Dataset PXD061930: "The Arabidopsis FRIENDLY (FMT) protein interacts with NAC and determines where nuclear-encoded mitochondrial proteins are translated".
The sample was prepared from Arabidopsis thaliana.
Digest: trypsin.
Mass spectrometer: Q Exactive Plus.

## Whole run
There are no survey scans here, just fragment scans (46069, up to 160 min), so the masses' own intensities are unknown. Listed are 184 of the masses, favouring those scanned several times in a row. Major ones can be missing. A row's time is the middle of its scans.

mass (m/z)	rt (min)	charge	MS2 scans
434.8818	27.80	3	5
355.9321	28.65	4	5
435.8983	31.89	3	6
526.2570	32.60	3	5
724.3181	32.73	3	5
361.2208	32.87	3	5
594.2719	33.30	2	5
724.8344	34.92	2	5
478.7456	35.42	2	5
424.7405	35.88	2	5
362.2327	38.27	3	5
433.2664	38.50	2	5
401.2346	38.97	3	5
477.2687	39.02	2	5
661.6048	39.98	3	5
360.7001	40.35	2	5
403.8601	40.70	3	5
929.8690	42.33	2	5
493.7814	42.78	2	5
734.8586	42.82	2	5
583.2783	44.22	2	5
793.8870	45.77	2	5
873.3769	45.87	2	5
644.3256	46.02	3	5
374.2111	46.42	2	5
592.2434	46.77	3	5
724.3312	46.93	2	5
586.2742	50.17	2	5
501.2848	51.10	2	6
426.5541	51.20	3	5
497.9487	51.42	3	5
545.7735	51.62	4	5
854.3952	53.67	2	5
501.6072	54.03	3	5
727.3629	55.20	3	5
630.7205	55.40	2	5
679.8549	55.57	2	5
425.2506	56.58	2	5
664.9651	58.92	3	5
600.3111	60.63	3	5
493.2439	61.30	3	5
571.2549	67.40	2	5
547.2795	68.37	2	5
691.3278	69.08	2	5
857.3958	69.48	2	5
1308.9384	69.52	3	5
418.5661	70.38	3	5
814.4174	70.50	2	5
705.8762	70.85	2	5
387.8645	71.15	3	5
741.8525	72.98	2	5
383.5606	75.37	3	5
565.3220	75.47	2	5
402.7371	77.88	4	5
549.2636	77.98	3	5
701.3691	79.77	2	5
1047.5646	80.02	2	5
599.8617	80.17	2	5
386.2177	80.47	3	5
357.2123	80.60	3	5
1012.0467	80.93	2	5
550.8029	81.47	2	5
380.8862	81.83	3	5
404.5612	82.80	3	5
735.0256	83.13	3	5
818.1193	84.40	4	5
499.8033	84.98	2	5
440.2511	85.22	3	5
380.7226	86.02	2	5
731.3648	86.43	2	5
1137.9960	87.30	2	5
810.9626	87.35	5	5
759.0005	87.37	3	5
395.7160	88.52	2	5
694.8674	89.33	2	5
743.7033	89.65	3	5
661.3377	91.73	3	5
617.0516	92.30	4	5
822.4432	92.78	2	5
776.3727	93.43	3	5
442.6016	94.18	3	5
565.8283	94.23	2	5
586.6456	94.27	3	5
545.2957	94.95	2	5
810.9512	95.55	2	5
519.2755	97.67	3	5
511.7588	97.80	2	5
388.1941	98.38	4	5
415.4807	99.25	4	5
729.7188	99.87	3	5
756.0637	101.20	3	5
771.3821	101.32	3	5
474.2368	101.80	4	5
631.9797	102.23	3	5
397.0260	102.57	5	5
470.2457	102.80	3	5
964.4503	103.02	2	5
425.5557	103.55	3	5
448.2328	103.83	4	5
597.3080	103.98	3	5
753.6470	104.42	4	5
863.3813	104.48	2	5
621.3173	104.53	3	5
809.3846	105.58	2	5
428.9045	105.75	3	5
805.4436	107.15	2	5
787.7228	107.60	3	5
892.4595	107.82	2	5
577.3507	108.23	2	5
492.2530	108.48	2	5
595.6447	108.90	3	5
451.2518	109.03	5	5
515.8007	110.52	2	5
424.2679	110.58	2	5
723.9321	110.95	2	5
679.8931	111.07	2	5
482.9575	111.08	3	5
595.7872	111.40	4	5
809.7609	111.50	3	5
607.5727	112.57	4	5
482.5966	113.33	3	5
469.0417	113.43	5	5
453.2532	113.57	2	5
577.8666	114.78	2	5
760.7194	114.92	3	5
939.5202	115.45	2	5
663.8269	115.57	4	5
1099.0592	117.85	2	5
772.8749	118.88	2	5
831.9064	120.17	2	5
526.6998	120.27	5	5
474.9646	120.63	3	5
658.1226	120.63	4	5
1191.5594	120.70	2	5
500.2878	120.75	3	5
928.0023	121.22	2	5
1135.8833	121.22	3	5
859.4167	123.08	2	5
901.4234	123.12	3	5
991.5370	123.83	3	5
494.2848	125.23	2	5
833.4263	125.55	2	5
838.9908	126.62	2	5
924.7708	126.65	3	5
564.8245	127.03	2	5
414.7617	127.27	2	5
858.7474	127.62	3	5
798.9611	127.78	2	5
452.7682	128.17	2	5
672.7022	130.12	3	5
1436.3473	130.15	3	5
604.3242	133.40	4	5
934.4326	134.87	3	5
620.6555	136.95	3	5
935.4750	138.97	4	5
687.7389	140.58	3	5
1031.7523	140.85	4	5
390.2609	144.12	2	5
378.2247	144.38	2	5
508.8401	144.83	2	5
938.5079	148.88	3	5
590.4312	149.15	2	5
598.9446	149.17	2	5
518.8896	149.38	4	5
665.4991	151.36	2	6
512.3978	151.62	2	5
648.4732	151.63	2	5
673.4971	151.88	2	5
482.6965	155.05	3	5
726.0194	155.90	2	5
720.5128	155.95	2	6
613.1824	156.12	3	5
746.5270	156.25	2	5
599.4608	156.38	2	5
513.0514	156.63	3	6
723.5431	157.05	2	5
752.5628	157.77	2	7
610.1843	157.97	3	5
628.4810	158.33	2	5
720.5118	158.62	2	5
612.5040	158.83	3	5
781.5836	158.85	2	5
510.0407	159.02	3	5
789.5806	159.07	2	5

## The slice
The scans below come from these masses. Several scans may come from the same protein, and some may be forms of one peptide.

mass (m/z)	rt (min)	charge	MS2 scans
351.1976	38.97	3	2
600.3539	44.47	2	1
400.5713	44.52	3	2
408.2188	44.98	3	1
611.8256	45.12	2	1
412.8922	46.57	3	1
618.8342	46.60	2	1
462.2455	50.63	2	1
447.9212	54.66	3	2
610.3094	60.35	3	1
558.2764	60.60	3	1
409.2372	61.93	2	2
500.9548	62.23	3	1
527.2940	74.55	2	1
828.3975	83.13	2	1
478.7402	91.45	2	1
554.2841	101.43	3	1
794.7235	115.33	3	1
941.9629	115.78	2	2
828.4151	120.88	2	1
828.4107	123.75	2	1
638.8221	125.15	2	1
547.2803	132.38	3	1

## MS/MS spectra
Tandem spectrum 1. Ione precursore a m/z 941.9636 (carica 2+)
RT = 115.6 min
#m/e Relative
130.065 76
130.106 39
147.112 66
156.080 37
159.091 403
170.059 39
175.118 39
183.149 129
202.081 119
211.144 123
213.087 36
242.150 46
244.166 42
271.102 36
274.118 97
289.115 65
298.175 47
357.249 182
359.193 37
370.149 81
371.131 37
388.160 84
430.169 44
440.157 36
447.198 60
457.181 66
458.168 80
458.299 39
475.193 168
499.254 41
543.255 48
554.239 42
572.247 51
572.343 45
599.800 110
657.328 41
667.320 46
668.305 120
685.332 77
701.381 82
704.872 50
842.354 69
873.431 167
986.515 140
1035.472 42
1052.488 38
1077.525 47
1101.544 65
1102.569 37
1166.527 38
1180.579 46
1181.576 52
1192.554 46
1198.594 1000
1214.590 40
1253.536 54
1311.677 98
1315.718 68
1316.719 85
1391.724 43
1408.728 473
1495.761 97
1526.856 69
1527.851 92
Peak labels:
147.112,y(1) +K
357.249,y(3) +PL
458.299,y(4) +T
572.343,y(5) +N
701.381,y(6) +E
873.431,y(8) +GD
986.515,y(9) +L
1101.544,y(10) +D
1198.594,y(11) +P
599.800,y(11) 2+
1311.677,y(12) +L
1408.728,y(13) +P
704.872,y(13) 2+
1495.761,y(14) +S
274.118,b(2) +WS
388.160,b(3) +N
475.193,b(4) +S
572.247,b(5) +P
685.332,b(6) +L
1180.579,y(11)-H2O
1181.576,y(11)-NH3
370.149,b(3)-H2O
371.131,b(3)-NH3
457.181,b(4)-H2O
458.168,b(4)-NH3
554.239,b(5)-H2O
667.320,b(6)-H2O
668.305,b(6)-NH3
447.198,a(4)
183.149,internal PL-CO
202.081,internal SN
211.144,internal PL
213.087,internal PD
271.102,internal SNS-H2O
289.115,internal SNS
298.175,internal SPL
159.091,imm W
Peptide call: WSNSPLPDLGDENTPLK (secure, 99%)
Source protein: Uncharacterized protein (AXX17_At5g05610, A0A178UFW7)

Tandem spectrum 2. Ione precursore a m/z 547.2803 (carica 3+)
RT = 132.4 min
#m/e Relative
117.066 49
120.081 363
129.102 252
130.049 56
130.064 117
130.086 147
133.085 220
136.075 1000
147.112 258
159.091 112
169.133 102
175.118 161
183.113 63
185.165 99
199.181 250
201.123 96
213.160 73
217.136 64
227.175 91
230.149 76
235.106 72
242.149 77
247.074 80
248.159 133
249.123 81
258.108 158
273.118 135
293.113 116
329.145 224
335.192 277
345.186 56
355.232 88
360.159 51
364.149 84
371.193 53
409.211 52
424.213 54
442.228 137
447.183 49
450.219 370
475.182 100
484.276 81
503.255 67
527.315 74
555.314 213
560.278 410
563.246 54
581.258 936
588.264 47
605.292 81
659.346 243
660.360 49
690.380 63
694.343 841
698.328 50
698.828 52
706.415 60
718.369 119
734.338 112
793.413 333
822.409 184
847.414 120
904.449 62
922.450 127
Peak labels:
147.112,y(1) +K
248.159,y(2) +T
335.192,y(3) +S
450.219,y(4) +D
581.258,y(5) +M
694.343,y(6) +L
793.413,y(7) +V
922.450,y(8) +E
227.175,b(2) +LI
355.232,b(3) +Q
484.276,b(4) +E
555.314,b(5) +A
718.369,b(6) +Y
847.414,b(7) +E
129.102,y(1)-H2O
130.086,y(1)-NH3
230.149,y(2)-H2O
563.246,y(5)-H2O
904.449,y(8)-H2O
698.328,y(12)-H2O 2+
199.181,a(2)
527.315,a(5)
690.380,a(6)
185.165,internal VL-CO
213.160,internal VL
235.106,internal AY
242.149,internal IQ
247.074,internal MD
258.108,internal QE
293.113,internal YE
329.145,internal QEA
360.159,internal LMD
364.149,internal EAY
371.193,internal IQE
442.228,internal IQEA
136.075,imm Y
698.828,y(12)-H2O 2+ M+1
Peptide call: LIQEAYEVLMDSTK (secure, 99%)
Source protein: Uncharacterized protein (AXX17_At5g05610, A0A178UFW7)

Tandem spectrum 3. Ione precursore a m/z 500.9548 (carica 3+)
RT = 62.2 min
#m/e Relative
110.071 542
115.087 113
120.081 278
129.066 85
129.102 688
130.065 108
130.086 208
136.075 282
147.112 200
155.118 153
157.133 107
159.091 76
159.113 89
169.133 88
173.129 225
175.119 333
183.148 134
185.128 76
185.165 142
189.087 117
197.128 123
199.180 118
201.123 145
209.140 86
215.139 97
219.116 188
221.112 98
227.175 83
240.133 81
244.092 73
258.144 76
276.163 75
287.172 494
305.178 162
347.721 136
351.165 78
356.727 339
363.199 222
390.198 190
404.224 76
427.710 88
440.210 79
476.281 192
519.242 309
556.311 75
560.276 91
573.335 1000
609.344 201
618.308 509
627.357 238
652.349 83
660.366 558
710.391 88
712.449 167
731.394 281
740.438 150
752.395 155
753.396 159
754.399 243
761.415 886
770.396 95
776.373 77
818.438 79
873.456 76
Peak labels:
175.119,y(1) +R
276.163,y(2) +T
363.199,y(3) +S
476.281,y(4) +L
573.335,y(5) +P
287.172,y(5) 2+
660.366,y(6) +S
761.415,y(7) +T
627.357,b(6)
740.438,b(7) +I
556.311,y(5)-NH3
609.344,b(6)-H2O
305.178,b(6)-H2O 2+
712.449,a(7)
Peptide call: RKPSASITSPLSTR (secure, 99%)
Source protein: a variant or close relative of Uncharacterized protein (AXX17_At5g05610, A0A178UFW7)
Probable co-eluting peptide: EKELQAAIVENEK (3+), giving y(1) 147.112, b(2) 258.144, y(3) 390.198, y(4) 519.242, y(5) 618.308, y(6) 731.394

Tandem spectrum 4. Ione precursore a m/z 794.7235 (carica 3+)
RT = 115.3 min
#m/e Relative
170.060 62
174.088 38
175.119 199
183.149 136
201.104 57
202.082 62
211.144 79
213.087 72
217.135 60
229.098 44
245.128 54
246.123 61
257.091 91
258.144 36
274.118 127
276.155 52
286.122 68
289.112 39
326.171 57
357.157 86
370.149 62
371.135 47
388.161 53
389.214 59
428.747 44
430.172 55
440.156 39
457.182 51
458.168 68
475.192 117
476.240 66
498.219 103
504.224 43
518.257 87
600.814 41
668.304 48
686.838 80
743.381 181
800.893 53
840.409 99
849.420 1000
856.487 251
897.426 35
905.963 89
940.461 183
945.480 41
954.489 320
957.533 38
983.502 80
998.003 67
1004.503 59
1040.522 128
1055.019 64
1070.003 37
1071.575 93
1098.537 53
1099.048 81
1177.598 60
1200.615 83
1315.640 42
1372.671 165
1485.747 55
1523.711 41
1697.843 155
Relative to scan 1, the neutral mass is about 499.24 Da heavier. The peaks in common include that scan's b(2), b(3) and b(4). Moved by the same mass: that scan's y(3) to 856.487 (y(7) here), y(4) to 957.533 (y(8) here), y(5) to 1071.575 (y(9) here), y(6) to 1200.615 (y(10) here), y(8) to 1372.671 (y(12) here).
Peak labels:
175.119,y(1) +R
389.214,y(3) +VD
518.257,y(4) +E
856.487,y(7) +PLK
428.747,y(7) 2+
957.533,y(8) +T
1071.575,y(9) +N
1200.615,y(10) +E
600.814,y(10) 2+
1315.640,y(11) +D
1372.671,y(12) +G
686.838,y(12) 2+
1485.747,y(13) +L
743.381,y(13) 2+
800.893,y(14) 2+ +D
1697.843,y(15) +P
849.420,y(15) 2+
905.963,y(16) 2+ +L
954.489,y(17) 2+ +P
998.003,y(18) 2+ +S
1055.019,y(19) 2+ +N
1098.537,y(20) 2+ +S
274.118,b(2) +WS
388.161,b(3) +N
475.192,b(4) +S
840.409,y(15)-H2O 2+
945.480,y(17)-H2O 2+
370.149,b(3)-H2O
371.135,b(3)-NH3
457.182,b(4)-H2O
458.168,b(4)-NH3
668.304,b(6)-NH3
246.123,a(2)
174.088,internal SN-CO
183.149,internal PL-CO
202.082,internal SN
211.144,internal PL
213.087,internal PD
258.144,internal KE
289.112,internal SNS
326.171,internal LPD
498.219,internal PDLGD
1099.048,y(20) 2+ M+1
Peptide call: WSNSPLPDLGDENTPLKEVDR (secure, 99%)
Source protein: Uncharacterized protein (AXX17_At5g05610, A0A178UFW7)

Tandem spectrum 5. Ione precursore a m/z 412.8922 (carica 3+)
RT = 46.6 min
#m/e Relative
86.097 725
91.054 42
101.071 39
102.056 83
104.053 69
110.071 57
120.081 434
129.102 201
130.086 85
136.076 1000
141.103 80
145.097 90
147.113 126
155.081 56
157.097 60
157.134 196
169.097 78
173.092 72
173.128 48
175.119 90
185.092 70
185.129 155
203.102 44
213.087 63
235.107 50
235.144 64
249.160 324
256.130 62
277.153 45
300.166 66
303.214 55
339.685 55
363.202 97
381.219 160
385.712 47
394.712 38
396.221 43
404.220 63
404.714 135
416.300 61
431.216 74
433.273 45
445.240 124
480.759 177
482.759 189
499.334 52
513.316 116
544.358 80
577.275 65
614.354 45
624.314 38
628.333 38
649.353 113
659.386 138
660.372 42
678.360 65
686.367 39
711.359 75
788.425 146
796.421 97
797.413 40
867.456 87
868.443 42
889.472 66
Peak labels:
147.113,y(1) +K
303.214,y(2) +R
416.300,y(3) +I
544.358,y(4) +Q
659.386,y(5) +D
788.425,y(6) +E
394.712,y(6) 2+
889.472,y(7) +T
445.240,y(7) 2+
480.759,y(8) 2+ +A
277.153,b(2) +YL
129.102,y(1)-H2O
130.086,y(1)-NH3
385.712,y(6)-H2O 2+
249.160,a(2)
145.097,internal AT-CO
155.081,internal AT-H2O
157.134,internal LA-CO
173.092,internal AT
185.129,internal LA
86.097,imm L/I
101.071,imm Q
102.056,imm E
136.076,imm Y
Peptide call: YLATEDQIRK (secure, 99%)
Source protein: a variant or close relative of Uncharacterized protein (AXX17_At5g05610, A0A178UFW7)

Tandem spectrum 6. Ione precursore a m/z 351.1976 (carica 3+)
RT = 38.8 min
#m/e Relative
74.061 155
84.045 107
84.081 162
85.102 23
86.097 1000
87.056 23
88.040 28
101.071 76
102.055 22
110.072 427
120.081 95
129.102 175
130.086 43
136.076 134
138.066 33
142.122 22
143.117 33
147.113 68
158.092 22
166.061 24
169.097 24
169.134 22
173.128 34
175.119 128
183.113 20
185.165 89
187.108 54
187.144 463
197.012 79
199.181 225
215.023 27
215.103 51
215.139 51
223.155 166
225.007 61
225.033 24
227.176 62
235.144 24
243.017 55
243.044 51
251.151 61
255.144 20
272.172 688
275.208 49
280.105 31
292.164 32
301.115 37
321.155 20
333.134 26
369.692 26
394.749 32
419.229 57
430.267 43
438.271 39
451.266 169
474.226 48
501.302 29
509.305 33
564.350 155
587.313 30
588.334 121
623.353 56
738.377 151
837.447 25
Peak labels:
147.113,y(1) +K
74.061,y(1) 2+
275.208,y(2) +K
438.271,y(3) +Y
509.305,y(4) +A
623.353,y(5) +N
738.377,y(6) +D
369.692,y(6) 2+
837.447,y(7) +V
419.229,y(7) 2+
215.139,b(2) +TL
129.102,y(1)-H2O
130.086,y(1)-NH3
187.144,a(2)
301.115,internal DNA
84.081,imm K-NH3
86.097,imm L/I
87.056,imm N
88.040,imm D
136.076,imm Y
Peptide call: TLVDNAYKK (secure, 99%)
Source protein: Uncharacterized protein (AXX17_At5g05610, A0A178UFW7)

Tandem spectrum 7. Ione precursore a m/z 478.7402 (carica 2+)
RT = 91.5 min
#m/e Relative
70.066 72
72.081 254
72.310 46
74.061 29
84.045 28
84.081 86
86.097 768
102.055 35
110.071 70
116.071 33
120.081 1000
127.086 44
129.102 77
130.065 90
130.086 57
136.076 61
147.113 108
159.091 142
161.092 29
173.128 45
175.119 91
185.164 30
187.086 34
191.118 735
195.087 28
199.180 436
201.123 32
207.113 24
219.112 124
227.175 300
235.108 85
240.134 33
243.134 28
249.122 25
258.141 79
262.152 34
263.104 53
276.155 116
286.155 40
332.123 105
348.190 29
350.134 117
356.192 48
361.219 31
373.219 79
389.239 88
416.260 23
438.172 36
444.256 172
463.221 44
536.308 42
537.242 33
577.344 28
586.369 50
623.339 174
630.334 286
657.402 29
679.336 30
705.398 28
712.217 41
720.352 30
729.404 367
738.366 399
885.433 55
Peak labels:
147.113,y(1) +K
276.155,y(2) +E
389.239,y(3) +L
536.308,y(4) +F
623.339,y(5) +S
738.366,y(6) +D
885.433,y(7) +F
219.112,b(2) +AF
129.102,y(1)-H2O
130.086,y(1)-NH3
720.352,y(6)-H2O
191.118,a(2)
207.113,internal SF-CO
235.108,internal SF
243.134,internal LE
263.104,internal FD
332.123,internal FDS-H2O
348.190,internal SFL
350.134,internal FDS
463.221,internal DSFL
84.045,imm E-H2O
84.081,imm K-NH3
86.097,imm L/I
102.055,imm E
120.081,imm F
Peptide call: AFDSFLEK (secure, 99%)
Source protein: a variant or close relative of Uncharacterized protein (AXX17_At5g05610, A0A178UFW7)

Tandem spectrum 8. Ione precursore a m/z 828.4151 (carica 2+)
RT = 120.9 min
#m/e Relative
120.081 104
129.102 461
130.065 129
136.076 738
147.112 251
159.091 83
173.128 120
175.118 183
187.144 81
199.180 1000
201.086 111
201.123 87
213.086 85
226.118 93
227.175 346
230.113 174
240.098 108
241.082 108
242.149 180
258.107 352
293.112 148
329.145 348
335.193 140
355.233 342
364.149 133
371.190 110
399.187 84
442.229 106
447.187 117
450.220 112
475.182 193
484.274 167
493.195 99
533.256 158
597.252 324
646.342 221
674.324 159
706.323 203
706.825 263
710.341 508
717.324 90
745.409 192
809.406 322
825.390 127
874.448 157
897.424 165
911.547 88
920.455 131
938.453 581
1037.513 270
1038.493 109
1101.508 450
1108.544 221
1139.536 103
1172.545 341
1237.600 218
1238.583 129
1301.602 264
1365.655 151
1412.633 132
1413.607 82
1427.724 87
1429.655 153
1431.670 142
Against scan 2, this peptide measures about 16.00 Da heavier. Shared peaks include scan 2's b(2), b(3), b(4), y(1), y(3) and y(4). Shifted by that mass: that scan's y(5) to 597.252, y(6) to 710.341, y(7) to 809.406, y(8) to 938.453.
Peak labels:
147.112,y(1) +K
335.193,y(3) +ST
450.220,y(4) +D
597.252,y(5) +M[Oxidation]
710.341,y(6) +L
809.406,y(7) +V
938.453,y(8) +E
1101.508,y(9) +Y
1172.545,y(10) +A
1301.602,y(11) +E
1429.655,y(12) +Q
227.175,b(2) +LI
355.233,b(3) +Q
484.274,b(4) +E
129.102,y(1)-H2O
533.256,y(5)-CH4SO
646.342,y(6)-CH4SO
745.409,y(7)-CH4SO
874.448,y(8)-CH4SO
920.455,y(8)-H2O
1037.513,y(9)-CH4SO
1108.544,y(10)-CH4SO
1237.600,y(11)-CH4SO
1365.655,y(12)-CH4SO
1412.633,y(12)-NH3
706.323,y(12)-H2O 2+
706.825,y(12)-NH3 2+
199.180,a(2)
201.086,internal EA
230.113,internal QE-CO
240.098,internal QE-H2O
242.149,internal IQ
258.107,internal QE
293.112,internal YE
329.145,internal QEA
364.149,internal EAY
371.190,internal IQE
442.229,internal IQEA
493.195,internal EAYE
136.076,imm Y
Peptide call: LIQEAYEVLM[Oxidation]DSTK (secure, 99%)
Source protein: Uncharacterized protein (AXX17_At5g05610, A0A178UFW7)

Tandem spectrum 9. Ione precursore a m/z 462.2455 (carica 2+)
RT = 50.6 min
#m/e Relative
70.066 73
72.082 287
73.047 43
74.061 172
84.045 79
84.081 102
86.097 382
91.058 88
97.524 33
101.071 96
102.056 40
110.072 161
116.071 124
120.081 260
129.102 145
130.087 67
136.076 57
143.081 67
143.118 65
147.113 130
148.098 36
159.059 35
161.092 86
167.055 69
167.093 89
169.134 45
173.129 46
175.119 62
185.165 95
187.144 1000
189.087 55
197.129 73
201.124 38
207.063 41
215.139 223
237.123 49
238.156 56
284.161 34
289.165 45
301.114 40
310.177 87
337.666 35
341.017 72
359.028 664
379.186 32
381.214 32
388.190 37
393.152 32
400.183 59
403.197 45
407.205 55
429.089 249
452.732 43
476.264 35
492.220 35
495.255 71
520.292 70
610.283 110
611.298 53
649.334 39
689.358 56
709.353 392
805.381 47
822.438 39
Against scan 6, this peptide measures about 128.09 Da lighter. Recurring here: scan 6's b(2) and y(1). Moved by the same mass: scan 6's y(3) to 310.177 (y(2) here), y(4) to 381.214 (y(3) here), y(5) to 495.255 (y(4) here), y(6) to 610.283 (y(5) here), y(7) to 709.353 (y(6) here).
Peak labels:
147.113,y(1) +K
310.177,y(2) +Y
381.214,y(3) +A
495.255,y(4) +N
610.283,y(5) +D
709.353,y(6) +V
822.438,y(7) +L
215.139,b(2) +TL
129.102,y(1)-H2O
130.087,y(1)-NH3
197.129,b(2)-H2O
74.061,a(1)
187.144,a(2)
301.114,internal DNA
400.183,internal VDNA
72.082,imm V
84.081,imm K-NH3
86.097,imm L/I
136.076,imm Y
Peptide call: TLVDNAYK (secure, 99%)
Source protein: Uncharacterized protein (AXX17_At5g05610, A0A178UFW7)

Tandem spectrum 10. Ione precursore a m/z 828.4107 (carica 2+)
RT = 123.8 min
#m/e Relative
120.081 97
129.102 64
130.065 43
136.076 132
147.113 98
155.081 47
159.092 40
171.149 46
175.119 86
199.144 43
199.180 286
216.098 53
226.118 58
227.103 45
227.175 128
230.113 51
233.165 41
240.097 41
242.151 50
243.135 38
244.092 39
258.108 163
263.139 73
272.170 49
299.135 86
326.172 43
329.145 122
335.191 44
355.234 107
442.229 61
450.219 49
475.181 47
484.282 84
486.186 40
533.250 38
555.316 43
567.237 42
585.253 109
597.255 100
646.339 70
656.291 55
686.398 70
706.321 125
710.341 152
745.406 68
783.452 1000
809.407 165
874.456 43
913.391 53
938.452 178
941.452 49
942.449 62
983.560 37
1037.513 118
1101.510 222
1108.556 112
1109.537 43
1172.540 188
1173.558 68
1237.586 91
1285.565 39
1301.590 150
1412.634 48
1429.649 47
The same precursor as scan 8, but 3 min later. Recurring here: scan 8's y(5), y(6), y(7), y(8), y(9), y(10), y(11) and y(12).
Peak labels:
147.113,y(1) +K
335.191,y(3) +ST
450.219,y(4) +D
597.255,y(5) +M[Oxidation]
710.341,y(6) +L
809.407,y(7) +V
938.452,y(8) +E
1101.510,y(9) +Y
1172.540,y(10) +A
1301.590,y(11) +E
1429.649,y(12) +Q
227.175,b(2) +LI
355.234,b(3) +Q
555.316,b(5) +EA
129.102,y(1)-H2O
646.339,y(6)-CH4SO
745.406,y(7)-CH4SO
874.456,y(8)-CH4SO
1037.513,y(9)-CH4SO
1108.556,y(10)-CH4SO
1237.586,y(11)-CH4SO
1412.634,y(12)-NH3
706.321,y(12)-H2O 2+
199.180,a(2)
329.145,internal QEA
442.229,internal IQEA
136.076,imm Y
Peptide call: LIQEAYEVLM[Oxidation]DSTK (secure, 99%)
Source protein: Uncharacterized protein (AXX17_At5g05610, A0A178UFW7)

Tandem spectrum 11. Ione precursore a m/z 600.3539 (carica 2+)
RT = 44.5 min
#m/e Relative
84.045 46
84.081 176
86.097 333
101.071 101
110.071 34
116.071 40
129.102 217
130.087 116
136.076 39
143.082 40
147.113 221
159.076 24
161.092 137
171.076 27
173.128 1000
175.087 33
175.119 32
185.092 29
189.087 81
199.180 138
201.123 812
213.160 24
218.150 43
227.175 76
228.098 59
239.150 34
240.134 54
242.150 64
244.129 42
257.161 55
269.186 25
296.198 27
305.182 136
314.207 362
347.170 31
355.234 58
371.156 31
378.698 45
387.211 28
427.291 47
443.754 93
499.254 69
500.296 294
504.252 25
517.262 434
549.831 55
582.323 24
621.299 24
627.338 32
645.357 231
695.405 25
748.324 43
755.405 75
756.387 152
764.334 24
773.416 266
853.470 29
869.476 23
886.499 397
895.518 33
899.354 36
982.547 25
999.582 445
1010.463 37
Peak labels:
147.113,y(1) +K
218.150,y(2) +A
305.182,y(3) +S
517.262,y(5) +PD
645.357,y(6) +K
773.416,y(7) +Q
387.211,y(7) 2+
886.499,y(8) +L
443.754,y(8) 2+
999.582,y(9) +L
500.296,y(9) 2+
549.831,y(10) 2+ +V
201.123,b(2) +TV
314.207,b(3) +L
427.291,b(4) +L
895.518,b(8)
129.102,y(1)-H2O
130.087,y(1)-NH3
499.254,y(5)-H2O
755.405,y(7)-H2O
756.387,y(7)-NH3
378.698,y(7)-NH3 2+
869.476,y(8)-NH3
296.198,b(3)-H2O
173.128,a(2)
159.076,internal SA
199.180,internal LL-CO
213.160,internal VL
227.175,internal LL
242.150,internal LQ
257.161,internal QK
355.234,internal LLQ
371.156,internal PDSA
84.045,imm Q-NH3
84.081,imm K-NH3
86.097,imm L/I
101.071,imm Q
Peptide call: TVLLQKPDSAK (secure, 99%)
Source protein: Uncharacterized protein (AXX17_At5g05610, A0A178UFW7)

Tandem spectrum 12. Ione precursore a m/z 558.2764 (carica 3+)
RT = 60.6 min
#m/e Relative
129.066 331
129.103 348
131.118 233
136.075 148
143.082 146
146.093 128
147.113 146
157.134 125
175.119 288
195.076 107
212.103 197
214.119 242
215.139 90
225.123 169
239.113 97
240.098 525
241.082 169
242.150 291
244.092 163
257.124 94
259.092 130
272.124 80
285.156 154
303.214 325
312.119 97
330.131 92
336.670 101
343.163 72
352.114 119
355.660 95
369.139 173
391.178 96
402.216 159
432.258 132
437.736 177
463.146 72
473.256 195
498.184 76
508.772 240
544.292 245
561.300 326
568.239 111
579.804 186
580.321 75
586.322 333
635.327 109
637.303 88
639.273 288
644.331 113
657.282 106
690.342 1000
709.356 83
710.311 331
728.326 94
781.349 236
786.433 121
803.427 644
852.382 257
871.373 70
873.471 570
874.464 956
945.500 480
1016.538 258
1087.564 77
Peak labels:
175.119,y(1) +R
303.214,y(2) +K
432.258,y(3) +E
561.300,y(4) +E
690.342,y(5) +E
803.427,y(6) +I
402.216,y(6) 2+
874.464,y(7) +A
437.736,y(7) 2+
945.500,y(8) +A
473.256,y(8) 2+
1016.538,y(9) +A
508.772,y(9) 2+
544.292,y(10) 2+ +A
579.804,y(11) 2+ +A
644.331,y(12) 2+ +E
257.124,b(2) +QQ
657.282,b(6)
728.326,b(7) +A
336.670,y(5)-H2O 2+
635.327,y(12)-H2O 2+
239.113,b(2)-H2O
240.098,b(2)-NH3
369.139,b(3)-NH3
498.184,b(4)-NH3
568.239,b(5)-H2O
639.273,b(6)-H2O
710.311,b(7)-H2O
781.349,b(8)-H2O
852.382,b(9)-H2O
143.082,internal AA
214.119,internal AAA
241.082,internal EE-H2O
259.092,internal EE
272.124,internal EAA
285.156,internal AAAA
312.119,internal EEA-H2O
330.131,internal EEA
343.163,internal EAAA
Peptide call: QQEEAAAAAIEEEKR (secure, 99%)
Source protein: Uncharacterized protein (AXX17_At5g05610, A0A178UFW7)

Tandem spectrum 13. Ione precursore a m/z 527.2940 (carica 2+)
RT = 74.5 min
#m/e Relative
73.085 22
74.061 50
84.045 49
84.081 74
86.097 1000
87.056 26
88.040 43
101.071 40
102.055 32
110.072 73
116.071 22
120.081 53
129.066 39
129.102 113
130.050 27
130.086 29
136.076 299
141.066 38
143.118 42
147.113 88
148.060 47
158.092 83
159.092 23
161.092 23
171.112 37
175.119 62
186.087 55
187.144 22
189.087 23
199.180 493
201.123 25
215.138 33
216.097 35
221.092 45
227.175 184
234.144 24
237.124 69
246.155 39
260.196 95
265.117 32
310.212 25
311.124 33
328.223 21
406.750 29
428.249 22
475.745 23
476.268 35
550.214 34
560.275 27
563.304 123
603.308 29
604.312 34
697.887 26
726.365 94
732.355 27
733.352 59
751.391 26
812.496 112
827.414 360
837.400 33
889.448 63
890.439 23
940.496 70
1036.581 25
Peak labels:
147.113,y(1) +K
260.196,y(2) +L
476.268,y(4) +SE
563.304,y(5) +S
726.365,y(6) +Y
827.414,y(7) +T
940.496,y(8) +L
227.175,b(2) +LL
328.223,b(3) +T
129.102,y(1)-H2O
130.086,y(1)-NH3
310.212,b(3)-H2O
199.180,a(2)
187.144,internal LT-CO
215.138,internal LT
237.124,internal TY-CO
265.117,internal TY
74.061,imm T
84.045,imm E-H2O
84.081,imm K-NH3
86.097,imm L/I
102.055,imm E
136.076,imm Y
Peptide call: LLTYSSELK (secure, 99%)
Source protein: Uncharacterized protein (AXX17_At5g05610, A0A178UFW7)

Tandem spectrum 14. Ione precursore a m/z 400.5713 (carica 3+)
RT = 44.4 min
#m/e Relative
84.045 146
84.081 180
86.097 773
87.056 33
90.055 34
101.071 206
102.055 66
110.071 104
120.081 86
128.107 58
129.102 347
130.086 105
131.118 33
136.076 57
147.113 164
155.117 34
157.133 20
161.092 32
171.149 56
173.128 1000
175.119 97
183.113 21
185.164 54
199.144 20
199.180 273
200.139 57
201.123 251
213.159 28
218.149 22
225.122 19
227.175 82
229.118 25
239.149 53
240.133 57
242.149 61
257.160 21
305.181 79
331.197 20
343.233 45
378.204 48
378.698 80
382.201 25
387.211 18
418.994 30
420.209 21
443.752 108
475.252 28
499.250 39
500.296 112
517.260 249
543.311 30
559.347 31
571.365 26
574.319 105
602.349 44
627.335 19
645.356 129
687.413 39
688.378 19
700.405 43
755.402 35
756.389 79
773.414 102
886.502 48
Same neutral mass as scan 11, in a different charge state and at about the same time. The peaks in common include scan 11's y(3), y(5), y(6), y(7), y(7) 2+, y(8), y(8) 2+ and y(9) 2+.
Peak labels:
147.113,y(1) +K
218.149,y(2) +A
305.181,y(3) +S
420.209,y(4) +D
517.260,y(5) +P
645.356,y(6) +K
773.414,y(7) +Q
387.211,y(7) 2+
886.502,y(8) +L
443.752,y(8) 2+
500.296,y(9) 2+ +L
201.123,b(2) +TV
129.102,y(1)-H2O
130.086,y(1)-NH3
200.139,y(2)-H2O
499.250,y(5)-H2O
755.402,y(7)-H2O
756.389,y(7)-NH3
378.204,y(7)-H2O 2+
378.698,y(7)-NH3 2+
183.113,b(2)-H2O
173.128,a(2)
185.164,internal VL-CO
199.180,internal LL-CO
213.159,internal VL
227.175,internal LL
242.149,internal LQ
257.160,internal QK
84.045,imm Q-NH3
84.081,imm K-NH3
86.097,imm L/I
101.071,imm Q
Peptide call: TVLLQKPDSAK (secure, 99%)
Source protein: Uncharacterized protein (AXX17_At5g05610, A0A178UFW7)

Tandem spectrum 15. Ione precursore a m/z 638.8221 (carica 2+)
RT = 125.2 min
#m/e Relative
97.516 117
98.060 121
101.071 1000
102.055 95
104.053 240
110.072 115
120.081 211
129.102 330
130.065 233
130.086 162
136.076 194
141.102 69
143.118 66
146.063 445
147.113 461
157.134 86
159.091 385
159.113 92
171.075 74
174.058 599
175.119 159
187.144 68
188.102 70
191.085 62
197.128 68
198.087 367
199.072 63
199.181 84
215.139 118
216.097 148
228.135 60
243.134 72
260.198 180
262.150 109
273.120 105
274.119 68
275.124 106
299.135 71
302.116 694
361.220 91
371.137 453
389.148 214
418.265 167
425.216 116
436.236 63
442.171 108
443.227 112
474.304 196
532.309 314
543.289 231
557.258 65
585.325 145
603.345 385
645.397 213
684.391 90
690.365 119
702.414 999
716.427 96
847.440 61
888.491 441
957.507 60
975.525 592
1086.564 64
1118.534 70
Peak labels:
147.113,y(1) +K
260.198,y(2) +I
418.265,y(4) +SA
532.309,y(5) +N
645.397,y(6) +I
702.414,y(7) +G
888.491,y(8) +W
975.525,y(9) +S
174.058,b(1) +[Acetyl]-M
302.116,b(2) +Q
389.148,b(3) +S
129.102,y(1)-H2O
130.086,y(1)-NH3
436.236,y(8)-NH3 2+
957.507,y(9)-H2O
1086.564,y(10)-NH3
543.289,y(10)-H2O 2+
371.137,b(3)-H2O
146.063,a(1)
274.119,a(2)
188.102,internal QS-CO
198.087,internal QS-H2O
216.097,internal QS
228.135,internal IN
273.120,internal NSA
101.071,imm Q
104.053,imm M
159.091,imm W
Peptide call: [Acetyl]-MQSWGINSAIK (secure, 99%)
Source protein: Uncharacterized protein (AXX17_At5g05610, A0A178UFW7)

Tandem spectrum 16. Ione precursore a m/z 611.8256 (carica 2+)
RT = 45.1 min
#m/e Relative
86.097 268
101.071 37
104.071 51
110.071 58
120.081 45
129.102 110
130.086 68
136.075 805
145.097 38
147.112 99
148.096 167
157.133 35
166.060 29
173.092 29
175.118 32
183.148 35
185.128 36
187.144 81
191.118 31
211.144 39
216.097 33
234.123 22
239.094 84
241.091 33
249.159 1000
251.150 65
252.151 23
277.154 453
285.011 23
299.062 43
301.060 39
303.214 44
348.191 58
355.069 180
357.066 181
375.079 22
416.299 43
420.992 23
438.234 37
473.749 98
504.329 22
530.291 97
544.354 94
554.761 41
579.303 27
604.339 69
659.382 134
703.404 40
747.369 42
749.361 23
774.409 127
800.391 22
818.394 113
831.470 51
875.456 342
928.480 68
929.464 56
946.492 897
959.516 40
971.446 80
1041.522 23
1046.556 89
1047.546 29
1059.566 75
Peak labels:
147.112,y(1) +K
303.214,y(2) +R
416.299,y(3) +I
544.354,y(4) +Q
659.382,y(5) +D
774.409,y(6) +D
875.456,y(7) +T
438.234,y(7) 2+
946.492,y(8) +A
473.749,y(8) 2+
530.291,y(9) 2+ +L
277.154,b(2) +YL
348.191,b(3) +A
129.102,y(1)-H2O
130.086,y(1)-NH3
928.480,y(8)-H2O
929.464,y(8)-NH3
249.159,a(2)
145.097,internal AT-CO
157.133,internal LA-CO
173.092,internal AT
185.128,internal LA
86.097,imm L/I
101.071,imm Q
136.075,imm Y
Peptide call: YLATDDQIRK (secure, 99%)
Source protein: Uncharacterized protein (AXX17_At5g05610, A0A178UFW7)

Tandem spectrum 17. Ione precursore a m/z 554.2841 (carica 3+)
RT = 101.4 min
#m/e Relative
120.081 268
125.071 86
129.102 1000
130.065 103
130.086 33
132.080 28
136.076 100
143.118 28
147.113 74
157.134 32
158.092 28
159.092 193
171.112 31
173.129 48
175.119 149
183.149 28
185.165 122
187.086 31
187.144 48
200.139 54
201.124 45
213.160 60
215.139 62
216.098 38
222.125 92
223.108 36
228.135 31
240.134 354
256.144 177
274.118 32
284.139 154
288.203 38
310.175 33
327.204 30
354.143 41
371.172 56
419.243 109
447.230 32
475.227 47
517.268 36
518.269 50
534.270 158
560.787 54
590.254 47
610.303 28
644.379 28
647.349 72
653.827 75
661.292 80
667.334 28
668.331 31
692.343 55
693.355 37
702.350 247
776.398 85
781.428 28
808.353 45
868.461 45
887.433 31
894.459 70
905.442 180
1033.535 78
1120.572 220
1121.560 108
Peak labels:
175.119,y(1) +R
288.203,y(2) +L
419.243,y(3) +M
534.270,y(4) +D
647.349,y(5) +I
776.398,y(6) +E
905.442,y(7) +E
1033.535,y(8) +K
517.268,y(8) 2+
1120.572,y(9) +S
560.787,y(9) 2+
653.827,y(10) 2+ +W
702.350,y(11) 2+ +P
158.092,y(1)-NH3
887.433,y(7)-H2O
693.355,y(11)-H2O 2+
240.134,b(2)-H2O
610.303,b(5)-H2O
327.204,a(3)
371.172,internal PWS
159.092,imm W
Peptide call: EKPWSKEEIDMLR (secure, 99%)
Source protein: Uncharacterized protein (AXX17_At5g05610, A0A178UFW7)
Probable co-eluting peptide: DHTPTLWFADNGER (3+), giving b(3) 354.143, y(4) 475.227, y(5) 590.254, y(6) 661.292, y(7) 808.353

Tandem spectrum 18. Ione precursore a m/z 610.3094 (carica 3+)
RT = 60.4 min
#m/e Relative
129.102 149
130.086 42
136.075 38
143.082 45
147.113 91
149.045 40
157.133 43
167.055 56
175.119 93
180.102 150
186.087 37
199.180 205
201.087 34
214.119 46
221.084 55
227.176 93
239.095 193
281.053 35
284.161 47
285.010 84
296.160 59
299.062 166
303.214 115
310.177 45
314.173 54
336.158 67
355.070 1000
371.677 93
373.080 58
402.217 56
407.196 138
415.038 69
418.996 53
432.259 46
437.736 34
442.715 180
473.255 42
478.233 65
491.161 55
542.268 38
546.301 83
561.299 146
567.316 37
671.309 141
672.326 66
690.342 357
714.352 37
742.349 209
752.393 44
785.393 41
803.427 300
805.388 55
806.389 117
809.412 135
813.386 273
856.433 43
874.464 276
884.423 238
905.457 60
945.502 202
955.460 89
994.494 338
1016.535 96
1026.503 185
Compared with scan 12, the neutral mass is about 156.10 Da heavier. Shared peaks include that scan's y(5), y(6), y(6) 2+, y(7), y(7) 2+, y(8), y(8) 2+ and y(9). Shifted by that mass: scan 12's b(6) to 813.386 (b(7) here), b(7) to 884.423 (b(8) here).
Peak labels:
175.119,y(1) +R
303.214,y(2) +K
432.259,y(3) +E
561.299,y(4) +E
690.342,y(5) +E
803.427,y(6) +I
402.217,y(6) 2+
874.464,y(7) +A
437.736,y(7) 2+
945.502,y(8) +A
473.255,y(8) 2+
1016.535,y(9) +A
542.268,b(4)
671.309,b(5) +E
336.158,b(5) 2+
742.349,b(6) +A
371.677,b(6) 2+
813.386,b(7) +A
407.196,b(7) 2+
884.423,b(8) +A
442.715,b(8) 2+
955.460,b(9) +A
478.233,b(9) 2+
1026.503,b(10) +A
672.326,y(5)-H2O
714.352,a(6)
785.393,a(7)
856.433,a(8)
143.082,internal AA
201.087,internal EA
214.119,internal AAA
296.160,internal AIE-H2O
314.173,internal AIE
Peptide call: RQQEEAAAAAIEEEKR (secure, 99%)
Source protein: Uncharacterized protein (AXX17_At5g05610, A0A178UFW7)
Probable co-eluting peptide: ILGQGGQGTVYK (2+), giving y(1) 147.113, b(2) 227.176, y(2) 310.177, y(5) 567.316, y(7) 752.393, y(8) 809.412, y(10) 994.494

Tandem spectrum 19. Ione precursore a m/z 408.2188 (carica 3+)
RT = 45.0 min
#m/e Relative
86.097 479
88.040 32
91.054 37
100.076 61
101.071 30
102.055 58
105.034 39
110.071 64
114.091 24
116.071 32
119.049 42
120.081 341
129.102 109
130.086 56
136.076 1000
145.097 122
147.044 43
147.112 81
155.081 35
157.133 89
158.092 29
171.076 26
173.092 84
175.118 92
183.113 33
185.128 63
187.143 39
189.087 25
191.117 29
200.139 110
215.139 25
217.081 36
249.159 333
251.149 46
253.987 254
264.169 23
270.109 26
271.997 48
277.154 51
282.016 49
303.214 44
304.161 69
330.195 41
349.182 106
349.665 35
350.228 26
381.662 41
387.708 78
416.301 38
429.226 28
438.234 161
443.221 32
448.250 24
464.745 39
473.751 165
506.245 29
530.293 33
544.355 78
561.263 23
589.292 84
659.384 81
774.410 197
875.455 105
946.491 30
The same neutral mass as scan 16, in a different charge state and at about the same time. Shared peaks include that scan's y(4), y(5), y(6), y(7), y(7) 2+, y(8), y(8) 2+ and y(9) 2+.
Peak labels:
147.112,y(1) +K
303.214,y(2) +R
416.301,y(3) +I
544.355,y(4) +Q
659.384,y(5) +D
330.195,y(5) 2+
774.410,y(6) +D
387.708,y(6) 2+
875.455,y(7) +T
438.234,y(7) 2+
946.491,y(8) +A
473.751,y(8) 2+
530.293,y(9) 2+ +L
277.154,b(2) +YL
129.102,y(1)-H2O
130.086,y(1)-NH3
200.139,y(3)-NH3 2+
264.169,y(4)-NH3 2+
429.226,y(7)-H2O 2+
464.745,y(8)-H2O 2+
249.159,a(2)
145.097,internal AT-CO
155.081,internal AT-H2O
157.133,internal LA-CO
173.092,internal AT
185.128,internal LA
189.087,internal TD-CO
217.081,internal TD
86.097,imm L/I
88.040,imm D
101.071,imm Q
136.076,imm Y
Peptide call: YLATDDQIRK (secure, 99%)
Source protein: Uncharacterized protein (AXX17_At5g05610, A0A178UFW7)

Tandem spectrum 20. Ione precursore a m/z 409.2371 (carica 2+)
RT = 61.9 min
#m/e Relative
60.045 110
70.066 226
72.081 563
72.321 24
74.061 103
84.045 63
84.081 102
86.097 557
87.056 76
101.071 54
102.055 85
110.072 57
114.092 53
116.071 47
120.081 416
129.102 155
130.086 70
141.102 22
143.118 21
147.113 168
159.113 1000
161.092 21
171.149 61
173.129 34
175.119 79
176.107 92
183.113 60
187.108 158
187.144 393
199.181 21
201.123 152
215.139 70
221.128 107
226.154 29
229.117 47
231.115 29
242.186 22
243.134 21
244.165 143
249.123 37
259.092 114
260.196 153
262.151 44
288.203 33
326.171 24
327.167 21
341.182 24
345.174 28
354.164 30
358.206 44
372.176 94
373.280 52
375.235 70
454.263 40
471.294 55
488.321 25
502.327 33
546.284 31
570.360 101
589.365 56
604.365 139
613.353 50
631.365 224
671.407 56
Peak labels:
147.113,y(1) +K
260.196,y(2) +L
373.280,y(3) +I
502.327,y(4) +E
631.365,y(5) +E
187.108,b(2) +SV
129.102,y(1)-H2O
130.086,y(1)-NH3
242.186,y(2)-H2O
613.353,y(5)-H2O
60.045,a(1)
159.113,a(2)
201.123,internal VE-CO
215.139,internal EI-CO
229.117,internal VE
243.134,internal EI
259.092,internal EE
354.164,internal EEI-H2O
372.176,internal EEI
72.081,imm V
84.045,imm E-H2O
84.081,imm K-NH3
86.097,imm L/I
102.055,imm E
Peptide call: SVEEILK (secure, 99%)
Source protein: Uncharacterized protein (AXX17_At5g05610, A0A178UFW7) (or a close relative)

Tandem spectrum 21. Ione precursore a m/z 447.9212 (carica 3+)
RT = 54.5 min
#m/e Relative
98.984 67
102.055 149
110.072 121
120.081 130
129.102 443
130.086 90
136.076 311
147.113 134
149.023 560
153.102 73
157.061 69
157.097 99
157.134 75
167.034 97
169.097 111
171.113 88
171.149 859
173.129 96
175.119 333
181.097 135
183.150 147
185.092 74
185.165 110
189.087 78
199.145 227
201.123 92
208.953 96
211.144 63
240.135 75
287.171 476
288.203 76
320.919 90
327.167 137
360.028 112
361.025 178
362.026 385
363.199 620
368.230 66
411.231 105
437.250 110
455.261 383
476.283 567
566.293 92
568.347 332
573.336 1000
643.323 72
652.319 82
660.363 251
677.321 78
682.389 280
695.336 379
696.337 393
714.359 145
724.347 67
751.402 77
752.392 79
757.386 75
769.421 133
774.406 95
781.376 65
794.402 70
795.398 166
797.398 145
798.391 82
Peak labels:
175.119,y(1) +R
363.199,y(3) +ST
476.283,y(4) +L
573.336,y(5) +P
287.171,y(5) 2+
660.363,y(6) +S
774.406,y(7) +N
368.230,b(4)
455.261,b(5) +S
568.347,b(6) +I
682.389,b(7) +N
769.421,b(8) +S
757.386,y(7)-NH3
437.250,b(5)-H2O
752.392,b(8)-NH3
240.135,internal PAA
327.167,internal PAAS
Peptide call: KPAASINSPLSTR (secure, 99%)
Source protein: Uncharacterized protein (AXX17_At5g05610, A0A178UFW7)

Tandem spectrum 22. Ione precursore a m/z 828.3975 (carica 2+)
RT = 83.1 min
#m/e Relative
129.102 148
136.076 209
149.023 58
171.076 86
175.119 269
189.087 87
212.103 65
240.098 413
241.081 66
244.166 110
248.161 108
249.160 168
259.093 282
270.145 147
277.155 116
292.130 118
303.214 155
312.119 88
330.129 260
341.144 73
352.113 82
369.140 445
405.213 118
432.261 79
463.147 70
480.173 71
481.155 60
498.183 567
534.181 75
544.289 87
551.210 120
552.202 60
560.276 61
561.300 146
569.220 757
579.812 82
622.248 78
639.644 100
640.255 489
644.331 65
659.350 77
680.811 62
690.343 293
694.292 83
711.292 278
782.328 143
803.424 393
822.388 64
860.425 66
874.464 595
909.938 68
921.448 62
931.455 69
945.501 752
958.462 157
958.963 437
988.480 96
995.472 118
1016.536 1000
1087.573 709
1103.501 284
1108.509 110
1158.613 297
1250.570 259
Relative to scan 12, this peptide measures about 17.03 Da lighter. Shared peaks include scan 12's y(5), y(6), y(7), y(8), y(9), y(10) 2+, y(11) 2+ and y(12) 2+. Moved by the same mass: scan 12's b(2) to 240.098, b(6) to 640.255, b(7) to 711.292.
Peak labels:
175.119,y(1) +R
303.214,y(2) +K
432.261,y(3) +E
561.300,y(4) +E
690.343,y(5) +E
803.424,y(6) +I
874.464,y(7) +A
945.501,y(8) +A
1016.536,y(9) +A
1087.573,y(10) +A
544.289,y(10) 2+
1158.613,y(11) +A
579.812,y(11) 2+
644.331,y(12) 2+ +E
240.098,b(2) +[Gln->pyro-Glu]-QQ
369.140,b(3) +E
498.183,b(4) +E
569.220,b(5) +A
640.255,b(6) +A
711.292,b(7) +A
782.328,b(8) +A
352.113,b(3)-NH3
480.173,b(4)-H2O
481.155,b(4)-NH3
551.210,b(5)-H2O
622.248,b(6)-H2O
212.103,a(2)
341.144,a(3)
241.081,internal EE-H2O
259.093,internal EE
312.119,internal EEA-H2O
330.129,internal EEA
Peptide call: [Gln->pyro-Glu]-QQEEAAAAAIEEEKR (secure, 99%)
Source protein: Uncharacterized protein (AXX17_At5g05610, A0A178UFW7)

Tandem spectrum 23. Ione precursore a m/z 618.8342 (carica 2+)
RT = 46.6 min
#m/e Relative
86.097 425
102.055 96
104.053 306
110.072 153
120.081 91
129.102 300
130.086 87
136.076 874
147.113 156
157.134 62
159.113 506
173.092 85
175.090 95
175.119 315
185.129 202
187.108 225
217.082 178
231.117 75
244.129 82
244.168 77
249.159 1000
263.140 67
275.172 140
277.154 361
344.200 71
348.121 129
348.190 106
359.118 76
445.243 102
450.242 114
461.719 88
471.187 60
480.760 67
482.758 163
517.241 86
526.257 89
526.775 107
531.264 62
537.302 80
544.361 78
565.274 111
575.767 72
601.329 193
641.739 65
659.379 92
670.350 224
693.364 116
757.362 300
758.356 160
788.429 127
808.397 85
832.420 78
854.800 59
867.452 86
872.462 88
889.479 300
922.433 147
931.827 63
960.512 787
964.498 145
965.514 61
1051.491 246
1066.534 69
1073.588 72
Same neutral mass as scan 5, in a different charge state and at about the same time. Recurring here: scan 5's b(2), y(1), y(4), y(5), y(6), y(7), y(7) 2+ and y(8) 2+.
Peak labels:
147.113,y(1) +K
544.361,y(4) +QIR
659.379,y(5) +D
788.429,y(6) +E
889.479,y(7) +T
445.243,y(7) 2+
960.512,y(8) +A
480.760,y(8) 2+
1073.588,y(9) +L
537.302,y(9) 2+
277.154,b(2) +YL
348.190,b(3) +A
129.102,y(1)-H2O
130.086,y(1)-NH3
872.462,y(7)-NH3
249.159,a(2)
157.134,internal LA-CO
173.092,internal AT
185.129,internal LA
86.097,imm L/I
102.055,imm E
136.076,imm Y
Peptide call: YLATEDQIRK (secure, 99%)
Source protein: a variant or close relative of Uncharacterized protein (AXX17_At5g05610, A0A178UFW7)

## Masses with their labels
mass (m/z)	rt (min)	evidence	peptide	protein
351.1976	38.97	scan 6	TLVDNAYKK	Uncharacterized protein (A0A178UFW7)
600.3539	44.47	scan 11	TVLLQKPDSAK	Uncharacterized protein (A0A178UFW7)
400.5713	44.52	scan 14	TVLLQKPDSAK	Uncharacterized protein (A0A178UFW7)
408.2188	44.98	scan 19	YLATDDQIRK	Uncharacterized protein (A0A178UFW7)
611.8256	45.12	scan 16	YLATDDQIRK	Uncharacterized protein (A0A178UFW7)
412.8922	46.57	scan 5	YLATEDQIRK	a variant or close relative of Uncharacterized protein (A0A178UFW7)
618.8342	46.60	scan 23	YLATEDQIRK	a variant or close relative of Uncharacterized protein (A0A178UFW7)
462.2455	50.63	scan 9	TLVDNAYK	Uncharacterized protein (A0A178UFW7)
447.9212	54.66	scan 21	KPAASINSPLSTR	Uncharacterized protein (A0A178UFW7)
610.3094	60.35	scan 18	RQQEEAAAAAIEEEKR	Uncharacterized protein (A0A178UFW7)
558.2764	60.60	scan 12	QQEEAAAAAIEEEKR	Uncharacterized protein (A0A178UFW7)
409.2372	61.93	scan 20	SVEEILK	Uncharacterized protein (A0A178UFW7) (or a close relative)
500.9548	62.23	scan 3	RKPSASITSPLSTR	a variant or close relative of Uncharacterized protein (A0A178UFW7)
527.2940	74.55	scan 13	LLTYSSELK	Uncharacterized protein (A0A178UFW7)
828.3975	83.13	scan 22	[Gln->pyro-Glu]-QQEEAAAAAIEEEKR	Uncharacterized protein (A0A178UFW7)
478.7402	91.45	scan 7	AFDSFLEK	a variant or close relative of Uncharacterized protein (A0A178UFW7)
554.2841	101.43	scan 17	EKPWSKEEIDMLR	Uncharacterized protein (A0A178UFW7)
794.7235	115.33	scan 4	WSNSPLPDLGDENTPLKEVDR	Uncharacterized protein (A0A178UFW7)
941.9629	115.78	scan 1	WSNSPLPDLGDENTPLK	Uncharacterized protein (A0A178UFW7)
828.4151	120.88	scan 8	LIQEAYEVLM[Oxidation]DSTK	Uncharacterized protein (A0A178UFW7)
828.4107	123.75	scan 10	LIQEAYEVLM[Oxidation]DSTK	Uncharacterized protein (A0A178UFW7)
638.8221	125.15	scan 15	[Acetyl]-MQSWGINSAIK	Uncharacterized protein (A0A178UFW7)
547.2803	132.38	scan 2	LIQEAYEVLMDSTK	Uncharacterized protein (A0A178UFW7)

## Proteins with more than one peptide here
- Scans 1, 2, 3, 4, 5, 6, 7, 8, 9, 10, 11, 12, 13, 14, 15, 16, 17, 18, 19, 20, 21, 22 and 23: 17 peptides of Uncharacterized protein (AXX17_At5g05610, A0A178UFW7) or of its close relatives.